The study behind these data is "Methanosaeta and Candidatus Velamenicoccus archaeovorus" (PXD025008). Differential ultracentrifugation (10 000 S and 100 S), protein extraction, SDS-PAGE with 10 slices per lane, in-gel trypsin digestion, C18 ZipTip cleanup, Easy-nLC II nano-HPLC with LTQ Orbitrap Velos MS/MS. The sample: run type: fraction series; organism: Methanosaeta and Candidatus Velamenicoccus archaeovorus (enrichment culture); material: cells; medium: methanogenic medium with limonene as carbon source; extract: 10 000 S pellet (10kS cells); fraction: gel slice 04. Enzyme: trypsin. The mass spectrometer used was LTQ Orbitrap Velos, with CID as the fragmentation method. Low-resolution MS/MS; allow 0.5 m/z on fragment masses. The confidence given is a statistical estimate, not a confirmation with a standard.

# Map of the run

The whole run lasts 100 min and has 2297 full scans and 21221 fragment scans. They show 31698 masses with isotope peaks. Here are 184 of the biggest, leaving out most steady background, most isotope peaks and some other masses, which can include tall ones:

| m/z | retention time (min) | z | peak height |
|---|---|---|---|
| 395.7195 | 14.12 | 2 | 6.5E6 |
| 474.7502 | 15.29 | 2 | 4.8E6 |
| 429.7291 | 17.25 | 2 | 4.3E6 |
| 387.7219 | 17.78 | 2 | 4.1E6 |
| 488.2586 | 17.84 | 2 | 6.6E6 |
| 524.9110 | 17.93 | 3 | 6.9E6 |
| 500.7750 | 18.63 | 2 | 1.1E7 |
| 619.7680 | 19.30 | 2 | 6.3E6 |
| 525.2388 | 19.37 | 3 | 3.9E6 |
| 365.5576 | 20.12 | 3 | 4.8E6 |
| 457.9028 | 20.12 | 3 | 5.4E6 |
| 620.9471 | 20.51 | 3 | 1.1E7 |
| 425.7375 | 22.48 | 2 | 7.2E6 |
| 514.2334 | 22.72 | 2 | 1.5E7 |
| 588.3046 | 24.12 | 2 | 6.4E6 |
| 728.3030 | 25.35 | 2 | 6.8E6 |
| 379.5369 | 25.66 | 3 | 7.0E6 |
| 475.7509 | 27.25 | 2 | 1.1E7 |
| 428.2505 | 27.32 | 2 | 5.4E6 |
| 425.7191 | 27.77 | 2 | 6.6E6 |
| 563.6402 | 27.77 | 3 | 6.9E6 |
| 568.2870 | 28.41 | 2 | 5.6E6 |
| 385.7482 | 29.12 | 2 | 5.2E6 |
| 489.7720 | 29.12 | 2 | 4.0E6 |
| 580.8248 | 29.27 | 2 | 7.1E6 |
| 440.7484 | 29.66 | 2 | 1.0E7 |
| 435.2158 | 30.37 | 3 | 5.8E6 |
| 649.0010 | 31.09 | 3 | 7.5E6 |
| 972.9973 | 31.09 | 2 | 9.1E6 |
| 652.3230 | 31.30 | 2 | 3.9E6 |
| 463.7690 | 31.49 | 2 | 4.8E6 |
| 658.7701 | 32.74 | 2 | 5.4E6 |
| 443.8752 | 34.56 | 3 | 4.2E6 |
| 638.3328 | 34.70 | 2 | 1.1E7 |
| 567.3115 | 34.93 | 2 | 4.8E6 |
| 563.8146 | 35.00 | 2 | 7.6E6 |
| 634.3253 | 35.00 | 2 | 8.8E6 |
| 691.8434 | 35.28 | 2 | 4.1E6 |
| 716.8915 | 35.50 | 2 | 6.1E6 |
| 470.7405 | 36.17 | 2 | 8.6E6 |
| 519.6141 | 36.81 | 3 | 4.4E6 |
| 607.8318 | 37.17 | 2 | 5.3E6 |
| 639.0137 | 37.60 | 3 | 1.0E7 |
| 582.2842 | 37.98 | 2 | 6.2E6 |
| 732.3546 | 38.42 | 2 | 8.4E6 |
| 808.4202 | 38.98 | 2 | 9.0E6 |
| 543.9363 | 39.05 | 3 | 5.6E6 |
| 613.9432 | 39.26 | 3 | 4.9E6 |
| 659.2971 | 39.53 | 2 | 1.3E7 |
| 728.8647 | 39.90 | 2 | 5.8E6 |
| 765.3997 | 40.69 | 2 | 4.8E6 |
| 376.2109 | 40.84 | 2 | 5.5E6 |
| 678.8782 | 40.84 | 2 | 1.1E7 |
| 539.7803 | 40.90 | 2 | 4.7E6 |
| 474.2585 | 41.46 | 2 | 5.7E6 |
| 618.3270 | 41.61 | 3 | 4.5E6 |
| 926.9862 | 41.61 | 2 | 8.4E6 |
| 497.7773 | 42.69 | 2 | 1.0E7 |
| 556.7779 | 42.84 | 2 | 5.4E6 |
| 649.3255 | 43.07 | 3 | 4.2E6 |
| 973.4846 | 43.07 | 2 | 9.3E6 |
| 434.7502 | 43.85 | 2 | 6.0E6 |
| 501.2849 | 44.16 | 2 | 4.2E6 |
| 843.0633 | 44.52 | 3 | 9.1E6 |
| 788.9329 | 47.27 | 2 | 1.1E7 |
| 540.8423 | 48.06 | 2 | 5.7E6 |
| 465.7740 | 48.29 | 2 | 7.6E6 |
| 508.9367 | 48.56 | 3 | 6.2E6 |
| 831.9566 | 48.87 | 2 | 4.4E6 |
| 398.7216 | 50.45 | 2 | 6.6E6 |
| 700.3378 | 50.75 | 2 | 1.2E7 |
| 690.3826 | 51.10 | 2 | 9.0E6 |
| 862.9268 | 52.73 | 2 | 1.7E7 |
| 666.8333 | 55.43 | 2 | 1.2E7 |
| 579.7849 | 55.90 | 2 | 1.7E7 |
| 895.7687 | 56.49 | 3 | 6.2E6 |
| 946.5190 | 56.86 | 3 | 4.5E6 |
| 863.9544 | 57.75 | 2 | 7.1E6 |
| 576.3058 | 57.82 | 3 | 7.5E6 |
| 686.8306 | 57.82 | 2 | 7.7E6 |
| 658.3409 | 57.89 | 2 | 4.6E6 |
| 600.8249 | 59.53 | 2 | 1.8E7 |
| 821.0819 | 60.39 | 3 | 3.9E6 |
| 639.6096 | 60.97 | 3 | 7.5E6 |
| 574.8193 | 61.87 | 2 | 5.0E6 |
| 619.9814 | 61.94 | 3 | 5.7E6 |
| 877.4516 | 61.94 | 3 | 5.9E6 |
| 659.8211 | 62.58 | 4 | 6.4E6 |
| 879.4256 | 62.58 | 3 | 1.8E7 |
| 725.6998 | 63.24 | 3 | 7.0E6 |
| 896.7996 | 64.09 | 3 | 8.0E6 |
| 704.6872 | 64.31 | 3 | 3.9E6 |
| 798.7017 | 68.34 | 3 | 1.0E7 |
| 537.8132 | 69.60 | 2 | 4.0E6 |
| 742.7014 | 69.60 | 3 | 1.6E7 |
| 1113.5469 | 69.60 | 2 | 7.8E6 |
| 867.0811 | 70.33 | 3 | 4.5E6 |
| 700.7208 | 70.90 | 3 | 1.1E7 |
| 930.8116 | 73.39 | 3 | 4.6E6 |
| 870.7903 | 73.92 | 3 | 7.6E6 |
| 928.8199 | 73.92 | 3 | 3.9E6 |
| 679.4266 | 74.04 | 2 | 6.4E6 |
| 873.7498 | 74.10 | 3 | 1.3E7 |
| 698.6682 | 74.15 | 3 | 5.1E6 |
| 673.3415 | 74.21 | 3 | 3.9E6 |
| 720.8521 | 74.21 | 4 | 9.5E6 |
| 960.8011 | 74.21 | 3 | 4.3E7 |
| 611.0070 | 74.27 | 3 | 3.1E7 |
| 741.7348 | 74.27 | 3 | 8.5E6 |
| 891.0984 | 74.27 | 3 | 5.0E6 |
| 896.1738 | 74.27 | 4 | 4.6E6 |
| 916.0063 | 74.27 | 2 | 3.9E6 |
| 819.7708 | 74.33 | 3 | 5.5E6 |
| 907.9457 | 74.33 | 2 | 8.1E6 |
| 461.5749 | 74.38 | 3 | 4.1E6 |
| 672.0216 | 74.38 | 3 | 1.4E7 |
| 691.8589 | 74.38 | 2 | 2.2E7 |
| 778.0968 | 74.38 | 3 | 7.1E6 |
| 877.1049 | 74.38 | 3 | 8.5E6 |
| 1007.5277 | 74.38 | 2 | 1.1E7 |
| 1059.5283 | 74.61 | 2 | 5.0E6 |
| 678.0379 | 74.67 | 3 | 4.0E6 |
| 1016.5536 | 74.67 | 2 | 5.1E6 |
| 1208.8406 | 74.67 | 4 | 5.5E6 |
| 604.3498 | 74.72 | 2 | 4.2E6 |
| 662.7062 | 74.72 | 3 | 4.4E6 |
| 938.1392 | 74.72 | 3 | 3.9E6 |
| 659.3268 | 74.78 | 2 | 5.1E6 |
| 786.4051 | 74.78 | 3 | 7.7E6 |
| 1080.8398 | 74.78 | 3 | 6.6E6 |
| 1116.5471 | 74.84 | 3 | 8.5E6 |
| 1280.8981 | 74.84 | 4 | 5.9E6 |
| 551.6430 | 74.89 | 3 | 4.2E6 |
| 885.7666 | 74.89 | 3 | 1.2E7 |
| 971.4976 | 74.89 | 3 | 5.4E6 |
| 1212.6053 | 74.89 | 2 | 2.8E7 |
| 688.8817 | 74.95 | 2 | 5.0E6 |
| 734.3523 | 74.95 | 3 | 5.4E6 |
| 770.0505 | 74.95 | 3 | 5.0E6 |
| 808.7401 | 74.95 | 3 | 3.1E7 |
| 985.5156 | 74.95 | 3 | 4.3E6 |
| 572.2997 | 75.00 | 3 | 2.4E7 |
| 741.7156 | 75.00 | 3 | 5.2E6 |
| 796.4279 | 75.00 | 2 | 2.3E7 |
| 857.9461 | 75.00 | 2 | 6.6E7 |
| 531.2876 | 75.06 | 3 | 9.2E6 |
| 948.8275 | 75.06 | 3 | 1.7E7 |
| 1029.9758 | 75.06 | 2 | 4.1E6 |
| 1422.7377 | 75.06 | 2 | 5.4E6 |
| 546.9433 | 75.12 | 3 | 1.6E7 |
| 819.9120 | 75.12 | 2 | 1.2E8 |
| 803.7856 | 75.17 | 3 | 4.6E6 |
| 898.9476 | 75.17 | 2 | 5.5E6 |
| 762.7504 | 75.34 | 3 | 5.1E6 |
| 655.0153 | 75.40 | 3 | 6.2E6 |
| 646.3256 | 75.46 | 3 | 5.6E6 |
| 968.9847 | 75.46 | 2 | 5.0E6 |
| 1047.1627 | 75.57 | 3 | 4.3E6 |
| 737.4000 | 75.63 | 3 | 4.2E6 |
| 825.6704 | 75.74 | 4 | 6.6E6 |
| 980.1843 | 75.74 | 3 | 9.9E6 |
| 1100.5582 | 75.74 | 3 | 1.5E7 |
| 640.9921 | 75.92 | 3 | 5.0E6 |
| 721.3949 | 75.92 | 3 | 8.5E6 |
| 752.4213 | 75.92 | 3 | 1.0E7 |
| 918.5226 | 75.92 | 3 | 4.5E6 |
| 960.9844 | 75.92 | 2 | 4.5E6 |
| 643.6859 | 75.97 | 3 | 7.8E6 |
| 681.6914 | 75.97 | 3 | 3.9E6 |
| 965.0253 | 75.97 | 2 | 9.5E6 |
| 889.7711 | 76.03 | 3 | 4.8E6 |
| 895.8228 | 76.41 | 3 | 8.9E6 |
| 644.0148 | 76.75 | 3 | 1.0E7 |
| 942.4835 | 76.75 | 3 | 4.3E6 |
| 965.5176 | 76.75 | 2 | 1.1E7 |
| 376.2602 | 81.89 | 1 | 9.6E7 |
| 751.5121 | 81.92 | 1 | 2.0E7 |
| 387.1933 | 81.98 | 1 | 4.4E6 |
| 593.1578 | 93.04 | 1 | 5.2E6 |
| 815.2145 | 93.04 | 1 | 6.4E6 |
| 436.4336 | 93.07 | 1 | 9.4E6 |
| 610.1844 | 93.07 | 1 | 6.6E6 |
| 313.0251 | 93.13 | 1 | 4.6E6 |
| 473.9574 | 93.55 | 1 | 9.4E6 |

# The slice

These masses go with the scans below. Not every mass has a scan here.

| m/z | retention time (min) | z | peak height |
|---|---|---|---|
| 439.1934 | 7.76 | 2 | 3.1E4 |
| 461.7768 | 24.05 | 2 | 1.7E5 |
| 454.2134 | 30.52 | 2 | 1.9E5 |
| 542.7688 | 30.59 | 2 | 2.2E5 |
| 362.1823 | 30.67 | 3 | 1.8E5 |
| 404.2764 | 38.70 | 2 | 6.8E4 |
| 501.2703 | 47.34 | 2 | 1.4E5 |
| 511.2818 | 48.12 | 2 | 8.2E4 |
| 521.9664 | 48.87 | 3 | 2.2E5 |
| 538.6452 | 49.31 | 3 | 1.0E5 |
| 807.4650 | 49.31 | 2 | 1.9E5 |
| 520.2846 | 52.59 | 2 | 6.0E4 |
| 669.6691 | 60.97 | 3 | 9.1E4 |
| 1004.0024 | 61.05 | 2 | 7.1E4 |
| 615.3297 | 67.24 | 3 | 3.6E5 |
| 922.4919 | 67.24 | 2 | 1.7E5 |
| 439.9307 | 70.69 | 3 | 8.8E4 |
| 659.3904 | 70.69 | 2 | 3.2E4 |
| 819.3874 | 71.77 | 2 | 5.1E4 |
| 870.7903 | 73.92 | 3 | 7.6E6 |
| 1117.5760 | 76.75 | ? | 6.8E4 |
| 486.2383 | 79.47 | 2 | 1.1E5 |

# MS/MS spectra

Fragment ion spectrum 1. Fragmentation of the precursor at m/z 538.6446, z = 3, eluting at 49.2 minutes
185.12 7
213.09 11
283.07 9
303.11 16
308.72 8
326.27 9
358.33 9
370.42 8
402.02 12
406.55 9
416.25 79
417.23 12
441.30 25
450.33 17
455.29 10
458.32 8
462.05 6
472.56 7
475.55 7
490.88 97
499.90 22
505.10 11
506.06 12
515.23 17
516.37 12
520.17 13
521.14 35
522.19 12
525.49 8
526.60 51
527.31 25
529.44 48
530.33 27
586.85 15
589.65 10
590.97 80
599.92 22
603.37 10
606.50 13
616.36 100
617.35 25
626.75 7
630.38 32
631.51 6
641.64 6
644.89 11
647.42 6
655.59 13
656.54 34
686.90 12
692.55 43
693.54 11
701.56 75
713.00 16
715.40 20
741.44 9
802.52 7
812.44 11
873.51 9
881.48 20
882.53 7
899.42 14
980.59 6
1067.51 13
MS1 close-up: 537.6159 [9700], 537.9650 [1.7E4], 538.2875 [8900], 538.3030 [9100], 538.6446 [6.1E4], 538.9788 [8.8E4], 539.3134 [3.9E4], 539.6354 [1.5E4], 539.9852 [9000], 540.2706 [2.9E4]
Ranked matches: {"LVIETGQASVSIIQR": "near certain"}
Interpreted peaks: a2 185.12, b2 213.09, y2 303.11, y5++ 308.72, b3 326.27, y6++ 358.33, y7++ 402.02, y3 416.25, y3 isotope 417.23, b9-H2O++ 441.30, b9++ 450.33, b4 455.29, b10-H2O++ 490.88, b10++ 499.90, y4 529.44, b12-H2O++ 590.97, b12++ 599.92, y5 616.36, y5 isotope 617.35, y12++ 644.89, b13-H2O++ 647.42, b13++ 656.54, y13-H2O++ 692.55, y13++ 701.56, y6 715.40, b7 741.44, y7 802.52, b8 812.44, y8 873.51, b9-H2O 881.48, b9-H2O isotope 882.53, b9 899.42, b10-H2O 980.59, b11-H2O 1067.51

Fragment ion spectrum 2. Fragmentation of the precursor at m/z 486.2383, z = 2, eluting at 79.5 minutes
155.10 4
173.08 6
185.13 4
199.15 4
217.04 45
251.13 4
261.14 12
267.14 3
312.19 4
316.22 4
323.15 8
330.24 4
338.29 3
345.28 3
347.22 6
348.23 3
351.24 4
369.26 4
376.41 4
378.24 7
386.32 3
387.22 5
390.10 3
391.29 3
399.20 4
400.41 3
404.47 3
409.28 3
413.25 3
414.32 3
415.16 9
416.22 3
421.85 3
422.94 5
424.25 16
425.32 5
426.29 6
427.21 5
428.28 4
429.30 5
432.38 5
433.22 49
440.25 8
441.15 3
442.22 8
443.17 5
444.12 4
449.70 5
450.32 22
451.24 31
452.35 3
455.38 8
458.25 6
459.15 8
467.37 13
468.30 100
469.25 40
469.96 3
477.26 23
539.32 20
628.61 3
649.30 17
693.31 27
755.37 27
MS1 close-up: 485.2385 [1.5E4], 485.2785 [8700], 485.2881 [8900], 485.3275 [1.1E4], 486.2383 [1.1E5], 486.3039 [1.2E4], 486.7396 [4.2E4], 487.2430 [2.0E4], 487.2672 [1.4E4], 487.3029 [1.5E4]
Ranked matches: no confident match

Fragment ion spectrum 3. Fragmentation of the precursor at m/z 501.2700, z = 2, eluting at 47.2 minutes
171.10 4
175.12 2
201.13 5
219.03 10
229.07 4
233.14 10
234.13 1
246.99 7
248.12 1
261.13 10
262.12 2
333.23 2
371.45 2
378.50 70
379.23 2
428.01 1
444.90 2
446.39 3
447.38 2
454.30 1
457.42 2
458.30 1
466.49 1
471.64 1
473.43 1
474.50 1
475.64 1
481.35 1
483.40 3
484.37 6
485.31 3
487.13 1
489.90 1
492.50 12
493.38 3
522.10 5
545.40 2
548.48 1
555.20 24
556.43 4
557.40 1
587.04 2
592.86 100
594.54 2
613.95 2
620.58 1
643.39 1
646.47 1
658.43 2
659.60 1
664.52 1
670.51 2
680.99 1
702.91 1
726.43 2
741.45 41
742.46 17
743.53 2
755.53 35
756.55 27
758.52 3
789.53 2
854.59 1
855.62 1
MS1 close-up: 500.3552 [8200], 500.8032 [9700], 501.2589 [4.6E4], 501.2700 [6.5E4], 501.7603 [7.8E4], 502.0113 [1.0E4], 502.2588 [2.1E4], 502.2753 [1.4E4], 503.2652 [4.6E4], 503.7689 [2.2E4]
Ranked matches: {"DMPLVLADK": "near certain"}
Interpreted peaks: a2 219.03, b2-H2O 229.07, b2 246.99, y7++ 378.50, y4 446.39, precursor-H2O++ 492.50, y5 545.40, y7 755.53

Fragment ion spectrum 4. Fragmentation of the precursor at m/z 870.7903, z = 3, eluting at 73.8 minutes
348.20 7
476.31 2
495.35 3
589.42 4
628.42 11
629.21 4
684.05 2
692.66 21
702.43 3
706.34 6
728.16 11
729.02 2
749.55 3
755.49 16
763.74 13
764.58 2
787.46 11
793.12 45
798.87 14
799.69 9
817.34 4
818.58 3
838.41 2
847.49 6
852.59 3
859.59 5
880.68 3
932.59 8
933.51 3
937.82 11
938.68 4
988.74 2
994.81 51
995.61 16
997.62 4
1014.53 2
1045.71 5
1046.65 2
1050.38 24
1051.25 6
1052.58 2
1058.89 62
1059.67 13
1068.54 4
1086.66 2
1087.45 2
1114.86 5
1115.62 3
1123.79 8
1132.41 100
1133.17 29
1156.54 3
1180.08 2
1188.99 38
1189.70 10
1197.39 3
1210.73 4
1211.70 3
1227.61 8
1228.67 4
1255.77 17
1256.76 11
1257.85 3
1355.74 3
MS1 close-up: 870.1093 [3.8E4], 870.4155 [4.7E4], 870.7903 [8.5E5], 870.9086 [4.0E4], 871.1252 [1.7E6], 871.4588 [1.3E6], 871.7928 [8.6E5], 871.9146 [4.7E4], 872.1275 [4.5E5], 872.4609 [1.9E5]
Ranked matches: no reliable match

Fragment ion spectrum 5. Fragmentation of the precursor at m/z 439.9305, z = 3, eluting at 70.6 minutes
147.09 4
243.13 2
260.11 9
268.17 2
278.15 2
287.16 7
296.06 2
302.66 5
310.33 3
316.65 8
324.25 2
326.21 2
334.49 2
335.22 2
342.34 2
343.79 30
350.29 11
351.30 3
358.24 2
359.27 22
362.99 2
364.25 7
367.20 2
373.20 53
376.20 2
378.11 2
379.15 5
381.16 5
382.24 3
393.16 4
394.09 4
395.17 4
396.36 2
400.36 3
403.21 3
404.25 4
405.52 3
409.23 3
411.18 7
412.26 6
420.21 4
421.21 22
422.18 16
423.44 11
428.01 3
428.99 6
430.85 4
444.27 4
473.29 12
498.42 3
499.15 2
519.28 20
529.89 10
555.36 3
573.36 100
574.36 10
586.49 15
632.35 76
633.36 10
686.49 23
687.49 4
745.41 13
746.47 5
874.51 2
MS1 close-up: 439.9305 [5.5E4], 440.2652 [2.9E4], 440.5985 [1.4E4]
Ranked matches: {"KQFDLLEAILK": "near certain"}
Interpreted peaks: y1 147.09, y2 or b4++ 260.11, y5++ 287.16, b5++ 316.65, y6++ 343.79, y3 or b6++ 373.20, a3 376.20, y7++ 400.36, b3 404.25, y4 444.27, b8++ 473.29, b4 519.28, b9++ 529.89, y5-H2O 555.36, y5 573.36, y5 isotope 574.36, b10++ or y10-H2O++ 586.49, b5 632.35, b5 isotope 633.36, y6 686.49, y6 isotope 687.49, b6 745.41, b6 isotope 746.47, b7 874.51

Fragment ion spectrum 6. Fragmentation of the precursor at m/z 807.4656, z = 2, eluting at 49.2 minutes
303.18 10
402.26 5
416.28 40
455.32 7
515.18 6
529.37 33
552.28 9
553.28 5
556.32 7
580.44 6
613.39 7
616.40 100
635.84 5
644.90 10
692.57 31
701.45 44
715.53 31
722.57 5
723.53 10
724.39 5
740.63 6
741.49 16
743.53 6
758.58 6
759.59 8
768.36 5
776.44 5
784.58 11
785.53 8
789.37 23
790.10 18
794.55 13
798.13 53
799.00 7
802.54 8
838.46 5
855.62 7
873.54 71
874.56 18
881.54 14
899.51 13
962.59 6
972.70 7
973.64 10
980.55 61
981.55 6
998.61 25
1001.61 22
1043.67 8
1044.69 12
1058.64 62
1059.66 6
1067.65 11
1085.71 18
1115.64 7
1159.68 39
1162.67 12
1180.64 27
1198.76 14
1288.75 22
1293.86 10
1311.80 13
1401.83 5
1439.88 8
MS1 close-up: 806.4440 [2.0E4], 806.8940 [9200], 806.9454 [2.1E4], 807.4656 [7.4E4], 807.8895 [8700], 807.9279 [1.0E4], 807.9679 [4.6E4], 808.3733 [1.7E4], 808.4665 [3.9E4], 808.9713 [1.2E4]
The same neutral mass as scan 1, in a different charge state and at about the same time. Shared peaks include scan 1's y3, y4, y5, y6, y7, y8, y12++ and y13++.
Ranked matches: {"LVIETGQASVSIIQR": "near certain"}
Interpreted peaks: y2 303.18, y3 416.28, b4 455.32, y4 529.37, b5 556.32, y11++ 580.44, b6 613.39, y5 616.40, y12-H2O++ 635.84, y12++ 644.90, y13-H2O++ 692.57, y13++ 701.45, y6 715.53, b7-H2O 723.53, b7 741.49, y7-H2O or a8 784.58, b8-H2O 794.55, precursor-H2O++ 798.13, y7 802.54, y8-H2O 855.62, y8 873.54, y8 isotope 874.56, b9-H2O 881.54, b9 899.51, b10-H2O 980.55, b10 998.61, y9 1001.61, y10 1058.64, y10 isotope 1059.66, b11-H2O 1067.65, b11 1085.71, y11 1159.68, b12-H2O 1180.64, b12 1198.76, y12 1288.75, b13-H2O 1293.86, b13 1311.80, y13 1401.83, b14 1439.88

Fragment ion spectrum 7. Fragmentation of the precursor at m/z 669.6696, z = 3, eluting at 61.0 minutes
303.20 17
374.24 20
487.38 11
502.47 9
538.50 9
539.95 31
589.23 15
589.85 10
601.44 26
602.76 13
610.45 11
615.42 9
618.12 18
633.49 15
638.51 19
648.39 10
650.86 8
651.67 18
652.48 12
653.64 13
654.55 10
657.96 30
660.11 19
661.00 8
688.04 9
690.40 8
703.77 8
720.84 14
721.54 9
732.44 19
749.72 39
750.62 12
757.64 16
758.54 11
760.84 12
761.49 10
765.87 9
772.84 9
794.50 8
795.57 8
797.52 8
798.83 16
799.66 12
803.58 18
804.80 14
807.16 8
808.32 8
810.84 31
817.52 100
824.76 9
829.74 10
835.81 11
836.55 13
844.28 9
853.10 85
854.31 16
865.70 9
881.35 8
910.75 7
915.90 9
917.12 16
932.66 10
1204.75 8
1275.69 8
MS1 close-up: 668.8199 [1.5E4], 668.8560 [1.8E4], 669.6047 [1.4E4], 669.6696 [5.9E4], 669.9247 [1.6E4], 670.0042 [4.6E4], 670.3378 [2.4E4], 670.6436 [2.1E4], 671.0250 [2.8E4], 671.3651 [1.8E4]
Ranked matches: {"LSVYGLQNEAEAMNLAGAR": "near certain"}
Interpreted peaks: y3 303.20, y4 374.24, y5 487.38, y10++ 502.47, b10++ 538.50, y6 601.44, b6 633.49, b12++ 638.51, y13++ 688.04, b13++ 703.77, y7 732.44, b14++ 760.84, b7 761.49, y15++ 772.84, y8 803.58, b15++ 817.52, b16++ 853.10, b18++ 917.12, y9 932.66, b11 1204.75, b12 1275.69

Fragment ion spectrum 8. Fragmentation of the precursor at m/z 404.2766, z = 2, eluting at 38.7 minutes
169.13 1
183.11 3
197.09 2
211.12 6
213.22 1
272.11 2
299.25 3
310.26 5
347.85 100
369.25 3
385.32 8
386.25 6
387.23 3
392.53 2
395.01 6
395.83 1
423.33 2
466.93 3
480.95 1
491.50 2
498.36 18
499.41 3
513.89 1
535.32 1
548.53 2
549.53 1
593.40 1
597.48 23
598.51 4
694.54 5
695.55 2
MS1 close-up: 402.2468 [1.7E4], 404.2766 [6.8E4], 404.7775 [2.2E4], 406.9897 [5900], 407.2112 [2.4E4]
Ranked matches: {"IPVIIPR": "near certain"}
Interpreted peaks: a2 183.11, b2 211.12, y5++ 299.25, b3 310.26, y6++ 347.85, y3 385.32, b4 423.33, y4 498.36, y4 isotope 499.41, y5 597.48, y5 isotope 598.51, y6 694.54, y6 isotope 695.55

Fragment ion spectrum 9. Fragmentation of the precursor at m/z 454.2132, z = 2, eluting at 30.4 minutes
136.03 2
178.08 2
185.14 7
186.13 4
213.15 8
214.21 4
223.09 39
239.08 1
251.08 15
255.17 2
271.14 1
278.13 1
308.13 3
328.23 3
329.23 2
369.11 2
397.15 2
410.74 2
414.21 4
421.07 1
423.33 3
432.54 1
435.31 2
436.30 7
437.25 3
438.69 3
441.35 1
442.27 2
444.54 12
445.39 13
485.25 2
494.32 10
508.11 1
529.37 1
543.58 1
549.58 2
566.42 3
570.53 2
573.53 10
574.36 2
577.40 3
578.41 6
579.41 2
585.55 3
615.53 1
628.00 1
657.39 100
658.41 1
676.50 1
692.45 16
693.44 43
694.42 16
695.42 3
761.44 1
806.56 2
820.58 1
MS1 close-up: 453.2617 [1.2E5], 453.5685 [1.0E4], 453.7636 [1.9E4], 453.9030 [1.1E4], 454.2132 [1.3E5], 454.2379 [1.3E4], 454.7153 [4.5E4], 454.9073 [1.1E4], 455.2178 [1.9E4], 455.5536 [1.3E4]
Ranked matches: {"SYYAFEK": "very likely"}
Interpreted peaks: a2 223.09, b2 251.08, b3-NH3 397.15, y6++ 410.74, b3 414.21, y3 423.33, precursor-H2O++ 445.39, b4 485.25, y4 494.32, y5 657.39, y5 isotope 658.41

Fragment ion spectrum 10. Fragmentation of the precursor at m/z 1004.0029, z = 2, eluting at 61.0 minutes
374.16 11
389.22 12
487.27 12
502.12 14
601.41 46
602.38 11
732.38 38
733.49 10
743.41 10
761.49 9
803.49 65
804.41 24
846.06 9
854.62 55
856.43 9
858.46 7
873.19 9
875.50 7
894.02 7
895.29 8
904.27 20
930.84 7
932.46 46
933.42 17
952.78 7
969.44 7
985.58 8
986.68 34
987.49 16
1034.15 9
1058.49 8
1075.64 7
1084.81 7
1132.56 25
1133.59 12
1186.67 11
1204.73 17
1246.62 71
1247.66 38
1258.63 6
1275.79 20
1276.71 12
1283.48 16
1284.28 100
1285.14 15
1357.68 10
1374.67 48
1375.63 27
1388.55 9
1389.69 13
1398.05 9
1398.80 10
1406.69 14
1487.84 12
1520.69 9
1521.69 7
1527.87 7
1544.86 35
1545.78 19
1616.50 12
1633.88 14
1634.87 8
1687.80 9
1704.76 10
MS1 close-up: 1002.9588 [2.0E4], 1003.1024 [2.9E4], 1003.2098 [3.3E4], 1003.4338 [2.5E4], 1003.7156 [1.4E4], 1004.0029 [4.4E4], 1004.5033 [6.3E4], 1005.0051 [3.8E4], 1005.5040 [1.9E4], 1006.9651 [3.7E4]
The same neutral mass as scan 7, at another charge and at about the same time. Recurring here: scan 7's b11, b12, y4, y5, y6, y7, y8 and y9.
Ranked matches: {"LSVYGLQNEAEAMNLAGAR": "near certain"}
Interpreted peaks: y4 374.16, y5 487.27, y6 601.41, y6 isotope 602.38, y7 732.38, b7-H2O 743.41, b7 761.49, y8 803.49, y8 isotope 804.41, y16++ 854.62, b8-NH3 858.46, b8 875.50, y17++ 904.27, y9 932.46, y9 isotope 933.42, y10-H2O 985.58, b10-NH3 1058.49, b10 1075.64, y11 1132.56, y11 isotope 1133.59, b11-H2O 1186.67, b11 1204.73, y12 1246.62, y12 isotope 1247.66, b12-NH3 1258.63, b12 1275.79, b12 isotope 1276.71, y13-NH3 1357.68, y13 1374.67, y13 isotope 1375.63, b13-NH3 1389.69, b13 1406.69, y14 1487.84, b14 1520.69, b14 isotope 1521.69, y15-NH3 1527.87, y15 1544.86, y15 isotope 1545.78, b15 1633.88, b15 isotope 1634.87, b16-NH3 1687.80, b16 1704.76

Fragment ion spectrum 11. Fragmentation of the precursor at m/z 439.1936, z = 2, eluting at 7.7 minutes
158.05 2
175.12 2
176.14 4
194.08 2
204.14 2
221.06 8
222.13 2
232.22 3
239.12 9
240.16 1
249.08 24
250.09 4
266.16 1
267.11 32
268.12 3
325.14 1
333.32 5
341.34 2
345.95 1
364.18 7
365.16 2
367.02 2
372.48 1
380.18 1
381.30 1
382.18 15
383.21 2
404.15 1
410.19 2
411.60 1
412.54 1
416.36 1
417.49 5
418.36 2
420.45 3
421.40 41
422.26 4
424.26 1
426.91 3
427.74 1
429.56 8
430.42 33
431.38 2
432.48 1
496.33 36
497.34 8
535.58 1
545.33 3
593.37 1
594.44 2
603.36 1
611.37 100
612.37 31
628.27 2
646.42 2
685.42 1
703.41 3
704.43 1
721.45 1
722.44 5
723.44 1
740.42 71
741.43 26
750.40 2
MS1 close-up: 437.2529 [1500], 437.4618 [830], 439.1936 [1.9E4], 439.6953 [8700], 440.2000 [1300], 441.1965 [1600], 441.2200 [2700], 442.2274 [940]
Ranked matches: {"HEDYTGR": "near certain"}
Interpreted peaks: y1 175.12, y2 232.22, a2 239.12, b2-H2O 249.08, b2 267.11, y3 333.32, b3-H2O 364.18, b3 382.18, b3 isotope 383.21, precursor-H2O++ 430.42, y4 496.33, y4 isotope 497.34, b4 545.33, y5 611.37, y5 isotope 612.37, b6 703.41, b6 isotope 704.43, y6-H2O 722.44, y6-H2O isotope 723.44, y6 740.42, y6 isotope 741.43

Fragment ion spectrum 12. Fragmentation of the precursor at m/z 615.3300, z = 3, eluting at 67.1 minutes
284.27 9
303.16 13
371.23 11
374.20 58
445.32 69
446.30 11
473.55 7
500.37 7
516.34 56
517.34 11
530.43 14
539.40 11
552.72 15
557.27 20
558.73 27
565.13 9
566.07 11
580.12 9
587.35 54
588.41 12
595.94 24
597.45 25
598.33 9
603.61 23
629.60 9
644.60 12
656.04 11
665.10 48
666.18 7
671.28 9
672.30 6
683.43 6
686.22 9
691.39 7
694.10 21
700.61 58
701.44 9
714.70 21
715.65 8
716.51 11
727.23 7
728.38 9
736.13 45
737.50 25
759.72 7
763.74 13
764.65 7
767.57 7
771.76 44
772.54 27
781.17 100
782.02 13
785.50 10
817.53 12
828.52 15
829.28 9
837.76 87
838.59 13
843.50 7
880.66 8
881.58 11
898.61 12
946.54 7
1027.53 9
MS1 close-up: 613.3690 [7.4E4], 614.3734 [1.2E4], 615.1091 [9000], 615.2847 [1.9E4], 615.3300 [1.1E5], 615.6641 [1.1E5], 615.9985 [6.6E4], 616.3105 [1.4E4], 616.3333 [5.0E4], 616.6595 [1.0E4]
Ranked matches: {"GLISSVDLLETEAAAAQR": "near certain"}
Interpreted peaks: b3 284.27, y2 303.16, b4 371.23, y3 374.20, y4 445.32, y4 isotope 446.30, y5 516.34, y5 isotope 517.34, y10++ 530.43, b6 557.27, b11++ 565.13, y6 587.35, y6 isotope 588.41, b12++ 629.60, y12++ 644.60, b13-H2O++ 656.04, b13++ 665.10, b14-H2O++ 691.39, y13++ 694.10, b14++ 700.61, y7 716.51, b15++ 736.13, y14++ 737.50, b8-H2O 767.57, b16++ 771.76, y15++ 781.17, b8 785.50, y8 817.53, y16++ 837.76, b9 898.61, y9 946.54, b10 1027.53

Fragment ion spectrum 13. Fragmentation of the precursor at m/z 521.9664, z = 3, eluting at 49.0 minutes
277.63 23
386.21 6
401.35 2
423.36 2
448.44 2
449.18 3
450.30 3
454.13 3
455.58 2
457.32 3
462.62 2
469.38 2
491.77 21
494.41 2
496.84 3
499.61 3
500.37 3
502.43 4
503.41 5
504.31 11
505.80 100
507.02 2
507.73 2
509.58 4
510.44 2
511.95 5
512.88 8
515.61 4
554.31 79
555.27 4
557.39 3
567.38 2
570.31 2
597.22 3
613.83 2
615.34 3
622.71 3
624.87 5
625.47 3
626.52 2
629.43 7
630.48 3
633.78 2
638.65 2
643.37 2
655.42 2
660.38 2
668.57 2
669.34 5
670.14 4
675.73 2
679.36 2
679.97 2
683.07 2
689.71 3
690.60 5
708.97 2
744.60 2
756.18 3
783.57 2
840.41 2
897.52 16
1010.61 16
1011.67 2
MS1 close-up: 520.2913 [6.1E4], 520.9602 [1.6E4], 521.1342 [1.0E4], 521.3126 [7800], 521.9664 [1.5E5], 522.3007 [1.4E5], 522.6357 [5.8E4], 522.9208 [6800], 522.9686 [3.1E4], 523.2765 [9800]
Ranked matches: {"KVDDVLLGGIPAPNR": "near certain"}
Interpreted peaks: y5++ 277.63, y3 386.21, y4 457.32, y10++ 504.31, b10++ 505.80, y5 554.31, y5 isotope 555.27, b5 557.39, b9 897.52, b10 1010.61, b10 isotope 1011.67

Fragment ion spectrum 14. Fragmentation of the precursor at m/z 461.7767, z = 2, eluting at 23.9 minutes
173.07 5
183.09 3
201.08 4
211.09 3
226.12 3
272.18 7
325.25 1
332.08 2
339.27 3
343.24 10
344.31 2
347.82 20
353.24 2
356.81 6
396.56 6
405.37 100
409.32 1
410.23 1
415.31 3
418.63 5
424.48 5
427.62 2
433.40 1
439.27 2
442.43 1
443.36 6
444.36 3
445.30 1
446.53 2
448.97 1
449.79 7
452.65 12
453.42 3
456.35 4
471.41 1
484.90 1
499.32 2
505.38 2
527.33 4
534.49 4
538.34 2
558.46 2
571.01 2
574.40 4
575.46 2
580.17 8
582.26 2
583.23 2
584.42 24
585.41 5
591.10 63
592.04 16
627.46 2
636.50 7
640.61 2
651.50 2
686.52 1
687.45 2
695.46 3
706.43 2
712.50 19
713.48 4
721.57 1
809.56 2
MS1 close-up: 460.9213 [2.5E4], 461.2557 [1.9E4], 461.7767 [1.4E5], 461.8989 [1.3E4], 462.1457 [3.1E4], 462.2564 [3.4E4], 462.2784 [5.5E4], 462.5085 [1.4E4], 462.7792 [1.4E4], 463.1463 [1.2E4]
Ranked matches: {"LPQGALAPR": "near certain"}
Interpreted peaks: a2 183.09, b2 211.09, y2 272.18, b3 339.27, y3 343.24, y7++ 356.81, y8++ 405.37, precursor-H2O++ 452.65, y4 456.35, y5 527.33, y6 584.42, y6 isotope 585.41, b7 651.50, y7-NH3 695.46, y7 712.50, y7 isotope 713.48, y8 809.56

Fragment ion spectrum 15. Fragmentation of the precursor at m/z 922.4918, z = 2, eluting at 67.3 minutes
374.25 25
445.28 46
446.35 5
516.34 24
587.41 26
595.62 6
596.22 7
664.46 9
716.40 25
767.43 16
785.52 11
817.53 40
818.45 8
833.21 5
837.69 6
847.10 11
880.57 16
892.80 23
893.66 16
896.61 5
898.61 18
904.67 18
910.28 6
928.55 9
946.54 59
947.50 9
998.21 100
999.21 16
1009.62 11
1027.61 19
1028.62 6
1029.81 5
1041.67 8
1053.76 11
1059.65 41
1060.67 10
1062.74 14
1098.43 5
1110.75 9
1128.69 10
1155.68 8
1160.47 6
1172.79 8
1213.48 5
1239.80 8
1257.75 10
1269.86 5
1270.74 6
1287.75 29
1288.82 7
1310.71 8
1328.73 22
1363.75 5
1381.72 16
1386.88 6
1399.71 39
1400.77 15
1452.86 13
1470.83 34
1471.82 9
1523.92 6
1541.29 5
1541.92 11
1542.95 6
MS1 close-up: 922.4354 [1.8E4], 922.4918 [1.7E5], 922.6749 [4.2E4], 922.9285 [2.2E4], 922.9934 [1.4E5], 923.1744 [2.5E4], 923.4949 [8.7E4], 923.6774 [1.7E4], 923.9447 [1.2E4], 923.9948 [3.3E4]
Same neutral mass as scan 12, at another charge and at about the same time. Shared peaks include that scan's y3, y4, y5, y6, y7, y8, y9 and y16++.
Ranked matches: {"GLISSVDLLETEAAAAQR": "near certain"}
Interpreted peaks: y3 374.25, y4 445.28, y4 isotope 446.35, y5 516.34, y6 587.41, y7 716.40, b8-H2O 767.43, b8 785.52, y8 817.53, y8 isotope 818.45, y16++ 837.69, b9-H2O 880.57, b9 898.61, y9-H2O 928.55, y9 946.54, y9 isotope 947.50, b10-H2O 1009.62, b10 1027.61, b10 isotope 1028.62, y10-H2O 1041.67, y10 1059.65, y10 isotope 1060.67, b11-H2O 1110.75, b11 1128.69, y11-NH3 1155.68, y11 1172.79, b12-H2O 1239.80, b12 1257.75, y12-NH3 1270.74, y12 1287.75, y12 isotope 1288.82, b13-H2O 1310.71, b13 1328.73, b14-H2O 1381.72, y13 1386.88, b14 1399.71, b14 isotope 1400.77, b15-H2O 1452.86, b15 1470.83, b15 isotope 1471.82, b16-H2O 1523.92, b16 1541.92

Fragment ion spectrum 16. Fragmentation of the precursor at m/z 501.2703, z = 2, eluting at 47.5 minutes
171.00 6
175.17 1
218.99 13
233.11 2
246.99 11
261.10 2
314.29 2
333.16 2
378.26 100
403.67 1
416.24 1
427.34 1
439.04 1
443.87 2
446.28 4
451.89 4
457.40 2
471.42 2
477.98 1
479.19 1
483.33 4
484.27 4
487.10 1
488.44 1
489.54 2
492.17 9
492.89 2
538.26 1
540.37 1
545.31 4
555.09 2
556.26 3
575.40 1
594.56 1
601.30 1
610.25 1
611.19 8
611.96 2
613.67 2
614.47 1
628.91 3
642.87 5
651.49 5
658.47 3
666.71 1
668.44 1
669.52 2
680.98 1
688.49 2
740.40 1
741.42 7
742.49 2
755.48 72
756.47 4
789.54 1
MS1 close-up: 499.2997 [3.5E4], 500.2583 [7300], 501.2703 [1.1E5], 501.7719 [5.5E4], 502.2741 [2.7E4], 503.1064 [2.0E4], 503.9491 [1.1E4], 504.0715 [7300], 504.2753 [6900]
The same precursor as scan 3 and at about the same time. The peaks in common include that scan's b2, y4, y5, y7 and y7++.
Ranked matches: {"DMPLVLADK": "near certain"}
Interpreted peaks: a2 218.99, b2 246.99, y7++ 378.26, y4 446.28, precursor-H2O++ 492.17, y5 545.31, b5 556.26, b6-H2O 651.49, y6 658.47, y7 755.48, y7 isotope 756.47

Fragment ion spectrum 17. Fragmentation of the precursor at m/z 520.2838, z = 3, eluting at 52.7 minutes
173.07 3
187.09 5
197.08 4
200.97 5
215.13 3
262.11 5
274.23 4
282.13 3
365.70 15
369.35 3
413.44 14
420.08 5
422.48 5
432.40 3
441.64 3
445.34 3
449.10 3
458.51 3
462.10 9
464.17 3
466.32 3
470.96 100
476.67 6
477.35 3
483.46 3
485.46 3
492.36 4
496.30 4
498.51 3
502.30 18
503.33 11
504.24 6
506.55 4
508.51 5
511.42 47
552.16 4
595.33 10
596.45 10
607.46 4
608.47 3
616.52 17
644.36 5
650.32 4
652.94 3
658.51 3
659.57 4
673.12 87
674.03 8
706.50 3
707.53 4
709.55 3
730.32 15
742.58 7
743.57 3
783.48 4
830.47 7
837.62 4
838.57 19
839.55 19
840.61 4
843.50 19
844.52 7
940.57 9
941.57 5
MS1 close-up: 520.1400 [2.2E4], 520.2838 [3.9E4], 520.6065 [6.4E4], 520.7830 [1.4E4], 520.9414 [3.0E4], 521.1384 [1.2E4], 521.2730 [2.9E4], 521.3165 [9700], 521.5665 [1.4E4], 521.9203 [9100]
Ranked matches: unknown

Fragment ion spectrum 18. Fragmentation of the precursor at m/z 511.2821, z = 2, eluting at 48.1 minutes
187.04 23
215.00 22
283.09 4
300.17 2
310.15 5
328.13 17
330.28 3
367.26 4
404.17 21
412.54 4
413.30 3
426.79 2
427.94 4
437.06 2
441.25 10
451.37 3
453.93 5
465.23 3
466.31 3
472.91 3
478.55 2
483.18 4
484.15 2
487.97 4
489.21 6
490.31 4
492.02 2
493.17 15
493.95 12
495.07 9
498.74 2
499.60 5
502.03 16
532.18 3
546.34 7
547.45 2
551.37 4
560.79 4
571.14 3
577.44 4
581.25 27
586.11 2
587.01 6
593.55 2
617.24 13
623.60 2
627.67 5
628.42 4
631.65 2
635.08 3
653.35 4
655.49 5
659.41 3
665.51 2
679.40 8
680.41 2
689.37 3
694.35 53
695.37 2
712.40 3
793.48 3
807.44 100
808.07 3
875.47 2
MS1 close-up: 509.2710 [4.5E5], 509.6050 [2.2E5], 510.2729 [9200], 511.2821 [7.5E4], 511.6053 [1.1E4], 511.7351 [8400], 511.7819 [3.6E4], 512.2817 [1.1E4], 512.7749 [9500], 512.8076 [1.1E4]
Ranked matches: {"DVLIDVGYK": "near certain"}
Interpreted peaks: a2 187.04, b2 215.00, a3 300.17, b3 328.13, y3 367.26, y7++ 404.17, b4 441.25, y4 466.31, precursor-H2O++ 502.03, y5 581.25, b6 655.49, y6 694.35, y6 isotope 695.37, b7 712.40, y7 807.44, b8 875.47

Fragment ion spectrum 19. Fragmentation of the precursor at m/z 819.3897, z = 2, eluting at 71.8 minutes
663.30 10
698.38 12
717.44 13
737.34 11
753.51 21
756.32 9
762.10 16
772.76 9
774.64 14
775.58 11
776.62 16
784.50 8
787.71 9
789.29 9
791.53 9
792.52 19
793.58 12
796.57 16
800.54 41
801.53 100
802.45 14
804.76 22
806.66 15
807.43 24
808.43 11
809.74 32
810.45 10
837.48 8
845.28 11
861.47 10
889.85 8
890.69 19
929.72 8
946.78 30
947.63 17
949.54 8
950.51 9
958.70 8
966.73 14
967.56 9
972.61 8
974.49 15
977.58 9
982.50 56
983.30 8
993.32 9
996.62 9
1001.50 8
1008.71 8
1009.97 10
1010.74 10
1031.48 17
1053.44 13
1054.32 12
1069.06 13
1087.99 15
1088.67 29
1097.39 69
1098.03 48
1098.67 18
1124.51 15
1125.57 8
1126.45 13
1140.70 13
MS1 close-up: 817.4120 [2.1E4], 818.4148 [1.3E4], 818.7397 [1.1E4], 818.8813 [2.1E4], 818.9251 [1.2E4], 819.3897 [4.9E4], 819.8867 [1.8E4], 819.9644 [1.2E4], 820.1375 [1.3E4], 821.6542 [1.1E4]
Ranked matches: unidentified

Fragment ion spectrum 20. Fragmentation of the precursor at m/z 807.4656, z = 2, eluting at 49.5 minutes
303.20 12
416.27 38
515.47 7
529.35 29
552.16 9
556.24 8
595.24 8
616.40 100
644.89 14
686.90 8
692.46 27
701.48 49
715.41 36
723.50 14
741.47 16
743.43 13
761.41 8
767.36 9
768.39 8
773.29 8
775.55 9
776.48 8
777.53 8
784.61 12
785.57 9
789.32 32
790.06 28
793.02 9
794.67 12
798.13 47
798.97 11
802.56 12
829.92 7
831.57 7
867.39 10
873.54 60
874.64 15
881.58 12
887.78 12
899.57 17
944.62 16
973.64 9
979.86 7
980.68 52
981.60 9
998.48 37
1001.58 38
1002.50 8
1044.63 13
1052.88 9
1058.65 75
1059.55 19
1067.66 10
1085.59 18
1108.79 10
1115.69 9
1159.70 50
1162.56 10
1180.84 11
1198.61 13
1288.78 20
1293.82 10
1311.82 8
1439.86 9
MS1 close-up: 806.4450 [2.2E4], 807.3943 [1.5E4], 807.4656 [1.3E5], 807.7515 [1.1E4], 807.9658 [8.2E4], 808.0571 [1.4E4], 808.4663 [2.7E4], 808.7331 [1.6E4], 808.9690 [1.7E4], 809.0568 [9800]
The same precursor as scan 6 and at about the same time. Recurring here: scan 6's y7, y8, y9, y10, y11, y12, y12++ and y13++.
Ranked matches: {"LVIETGQASVSIIQR": "near certain"}
Interpreted peaks: y2 303.20, y3 416.27, y4 529.35, b5 556.24, b6-H2O 595.24, y5 616.40, y12++ 644.89, y13++ 701.48, y6 715.41, b7-H2O 723.50, b7 741.47, precursor-H2O++ 798.13, y7 802.56, y8 873.54, y8 isotope 874.64, b9-H2O 881.58, b9 899.57, b10 998.48, y9 1001.58, y9 isotope 1002.50, y10 1058.65, y10 isotope 1059.55, b11-H2O 1067.66, b11 1085.59, y11 1159.70, b12 1198.61, y12 1288.78, b13-H2O 1293.82, b13 1311.82, b14 1439.86

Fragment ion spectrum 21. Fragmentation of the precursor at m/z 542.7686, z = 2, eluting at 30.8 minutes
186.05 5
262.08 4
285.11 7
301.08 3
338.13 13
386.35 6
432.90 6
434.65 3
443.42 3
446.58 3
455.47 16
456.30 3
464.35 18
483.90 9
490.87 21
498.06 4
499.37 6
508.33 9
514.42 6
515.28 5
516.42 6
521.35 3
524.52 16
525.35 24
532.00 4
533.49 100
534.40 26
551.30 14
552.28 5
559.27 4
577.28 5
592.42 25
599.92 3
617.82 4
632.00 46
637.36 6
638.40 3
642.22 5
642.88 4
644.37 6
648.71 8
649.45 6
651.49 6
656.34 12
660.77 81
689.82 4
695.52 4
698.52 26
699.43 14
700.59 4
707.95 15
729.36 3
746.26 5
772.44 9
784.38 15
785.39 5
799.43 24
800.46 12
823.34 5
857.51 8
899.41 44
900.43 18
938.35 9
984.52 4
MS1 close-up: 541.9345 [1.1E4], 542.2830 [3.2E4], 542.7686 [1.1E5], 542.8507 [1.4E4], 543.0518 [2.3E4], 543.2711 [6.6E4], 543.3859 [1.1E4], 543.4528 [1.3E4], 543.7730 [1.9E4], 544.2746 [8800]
Ranked matches: {"GKDFEFVDK": "near certain"}
Interpreted peaks: b2 186.05, y2 262.08, b3 301.08, y4 508.33, y8++ 514.42, precursor-H2O++ 533.49, b5-H2O 559.27, b5 577.28, y5 637.36, y5 isotope 638.40, y6 784.38, y6 isotope 785.39, b7 823.34, y7 899.41, y7 isotope 900.43, b8 938.35

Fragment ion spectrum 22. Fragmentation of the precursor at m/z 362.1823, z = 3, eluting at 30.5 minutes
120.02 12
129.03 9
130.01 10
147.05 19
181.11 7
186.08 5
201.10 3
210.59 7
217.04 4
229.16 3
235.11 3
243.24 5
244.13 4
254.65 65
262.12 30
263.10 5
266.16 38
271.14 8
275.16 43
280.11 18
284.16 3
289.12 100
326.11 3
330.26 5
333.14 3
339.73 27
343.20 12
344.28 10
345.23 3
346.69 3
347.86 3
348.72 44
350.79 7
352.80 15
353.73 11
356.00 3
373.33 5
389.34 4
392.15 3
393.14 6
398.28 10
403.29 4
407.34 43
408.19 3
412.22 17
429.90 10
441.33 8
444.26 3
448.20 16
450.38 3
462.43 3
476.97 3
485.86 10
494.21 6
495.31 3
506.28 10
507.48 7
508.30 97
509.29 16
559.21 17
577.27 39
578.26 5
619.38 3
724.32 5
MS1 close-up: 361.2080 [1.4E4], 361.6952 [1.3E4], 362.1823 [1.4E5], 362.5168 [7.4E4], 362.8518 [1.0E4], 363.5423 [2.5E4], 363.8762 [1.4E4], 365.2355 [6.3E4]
The same neutral mass as scan 21, at another charge and at about the same time. The peaks in common include that scan's b2, b5, y2 and y4.
Ranked matches: {"GKDFEFVDK": "near certain"}
Interpreted peaks: imm(F) 120.02, y1-H2O 129.03, y1-NH3 130.01, y1 147.05, b2 186.08, y4++ 254.65, y2 262.12, b5-H2O++ 280.11, b3-NH3 284.16, b5++ 289.12, y3-H2O or y8+++ 343.20, b7++ 412.22, b4 448.20, y7++ 450.38, y4 508.30, y4 isotope 509.29, b5-H2O 559.21, b5 577.27, b5 isotope 578.26, b6 724.32

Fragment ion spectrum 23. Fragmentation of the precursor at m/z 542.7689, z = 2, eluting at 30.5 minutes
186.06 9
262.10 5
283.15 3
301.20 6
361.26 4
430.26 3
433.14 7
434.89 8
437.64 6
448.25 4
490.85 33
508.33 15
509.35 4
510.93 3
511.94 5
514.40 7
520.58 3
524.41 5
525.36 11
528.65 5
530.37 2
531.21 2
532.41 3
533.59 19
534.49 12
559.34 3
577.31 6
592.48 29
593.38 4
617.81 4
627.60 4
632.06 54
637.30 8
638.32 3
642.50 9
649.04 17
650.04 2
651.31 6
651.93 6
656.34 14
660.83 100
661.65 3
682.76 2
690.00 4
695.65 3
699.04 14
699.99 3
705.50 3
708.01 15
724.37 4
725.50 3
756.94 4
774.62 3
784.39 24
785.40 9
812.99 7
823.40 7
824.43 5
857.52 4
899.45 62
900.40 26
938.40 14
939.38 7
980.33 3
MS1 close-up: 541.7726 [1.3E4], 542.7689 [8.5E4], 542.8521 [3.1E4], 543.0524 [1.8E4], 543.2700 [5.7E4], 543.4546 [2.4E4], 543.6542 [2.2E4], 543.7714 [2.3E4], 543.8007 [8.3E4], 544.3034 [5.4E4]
Same precursor as scan 21 and at about the same time. Recurring here: scan 21's b5, b7, b8, y2, y4, y5, y6 and y7.
Ranked matches: {"GKDFEFVDK": "near certain"}
Interpreted peaks: b2 186.06, y2 262.10, b3-H2O 283.15, b3 301.20, y3 361.26, b4-H2O 430.26, b4 448.25, y4 508.33, y4 isotope 509.35, precursor-H2O++ 533.59, b5-H2O 559.34, b5 577.31, y5 637.30, y5 isotope 638.32, b6 724.37, y6 784.39, y6 isotope 785.40, b7 823.40, b7 isotope 824.43, y7 899.45, y7 isotope 900.40, b8 938.40, b8 isotope 939.38

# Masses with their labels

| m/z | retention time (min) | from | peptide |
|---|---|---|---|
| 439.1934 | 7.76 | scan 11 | HEDYTGR |
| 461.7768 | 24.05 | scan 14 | LPQGALAPR |
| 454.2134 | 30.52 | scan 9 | SYYAFEK |
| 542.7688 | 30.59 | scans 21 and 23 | GKDFEFVDK |
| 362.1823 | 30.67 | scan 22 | GKDFEFVDK |
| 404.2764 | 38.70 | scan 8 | IPVIIPR |
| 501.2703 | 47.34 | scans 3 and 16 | DMPLVLADK |
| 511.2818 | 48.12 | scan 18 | DVLIDVGYK |
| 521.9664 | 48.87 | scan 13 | KVDDVLLGGIPAPNR |
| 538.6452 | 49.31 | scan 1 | LVIETGQASVSIIQR |
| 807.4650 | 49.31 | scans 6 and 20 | LVIETGQASVSIIQR |
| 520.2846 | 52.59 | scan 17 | not assigned |
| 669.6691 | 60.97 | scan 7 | LSVYGLQNEAEAMNLAGAR |
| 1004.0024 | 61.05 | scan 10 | LSVYGLQNEAEAMNLAGAR |
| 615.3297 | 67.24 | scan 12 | GLISSVDLLETEAAAAQR |
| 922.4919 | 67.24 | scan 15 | GLISSVDLLETEAAAAQR |
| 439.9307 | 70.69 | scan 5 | KQFDLLEAILK |
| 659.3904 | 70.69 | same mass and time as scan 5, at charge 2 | KQFDLLEAILK |
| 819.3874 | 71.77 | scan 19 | not assigned |
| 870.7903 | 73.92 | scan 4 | not assigned |
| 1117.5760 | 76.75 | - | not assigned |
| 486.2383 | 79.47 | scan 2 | not assigned |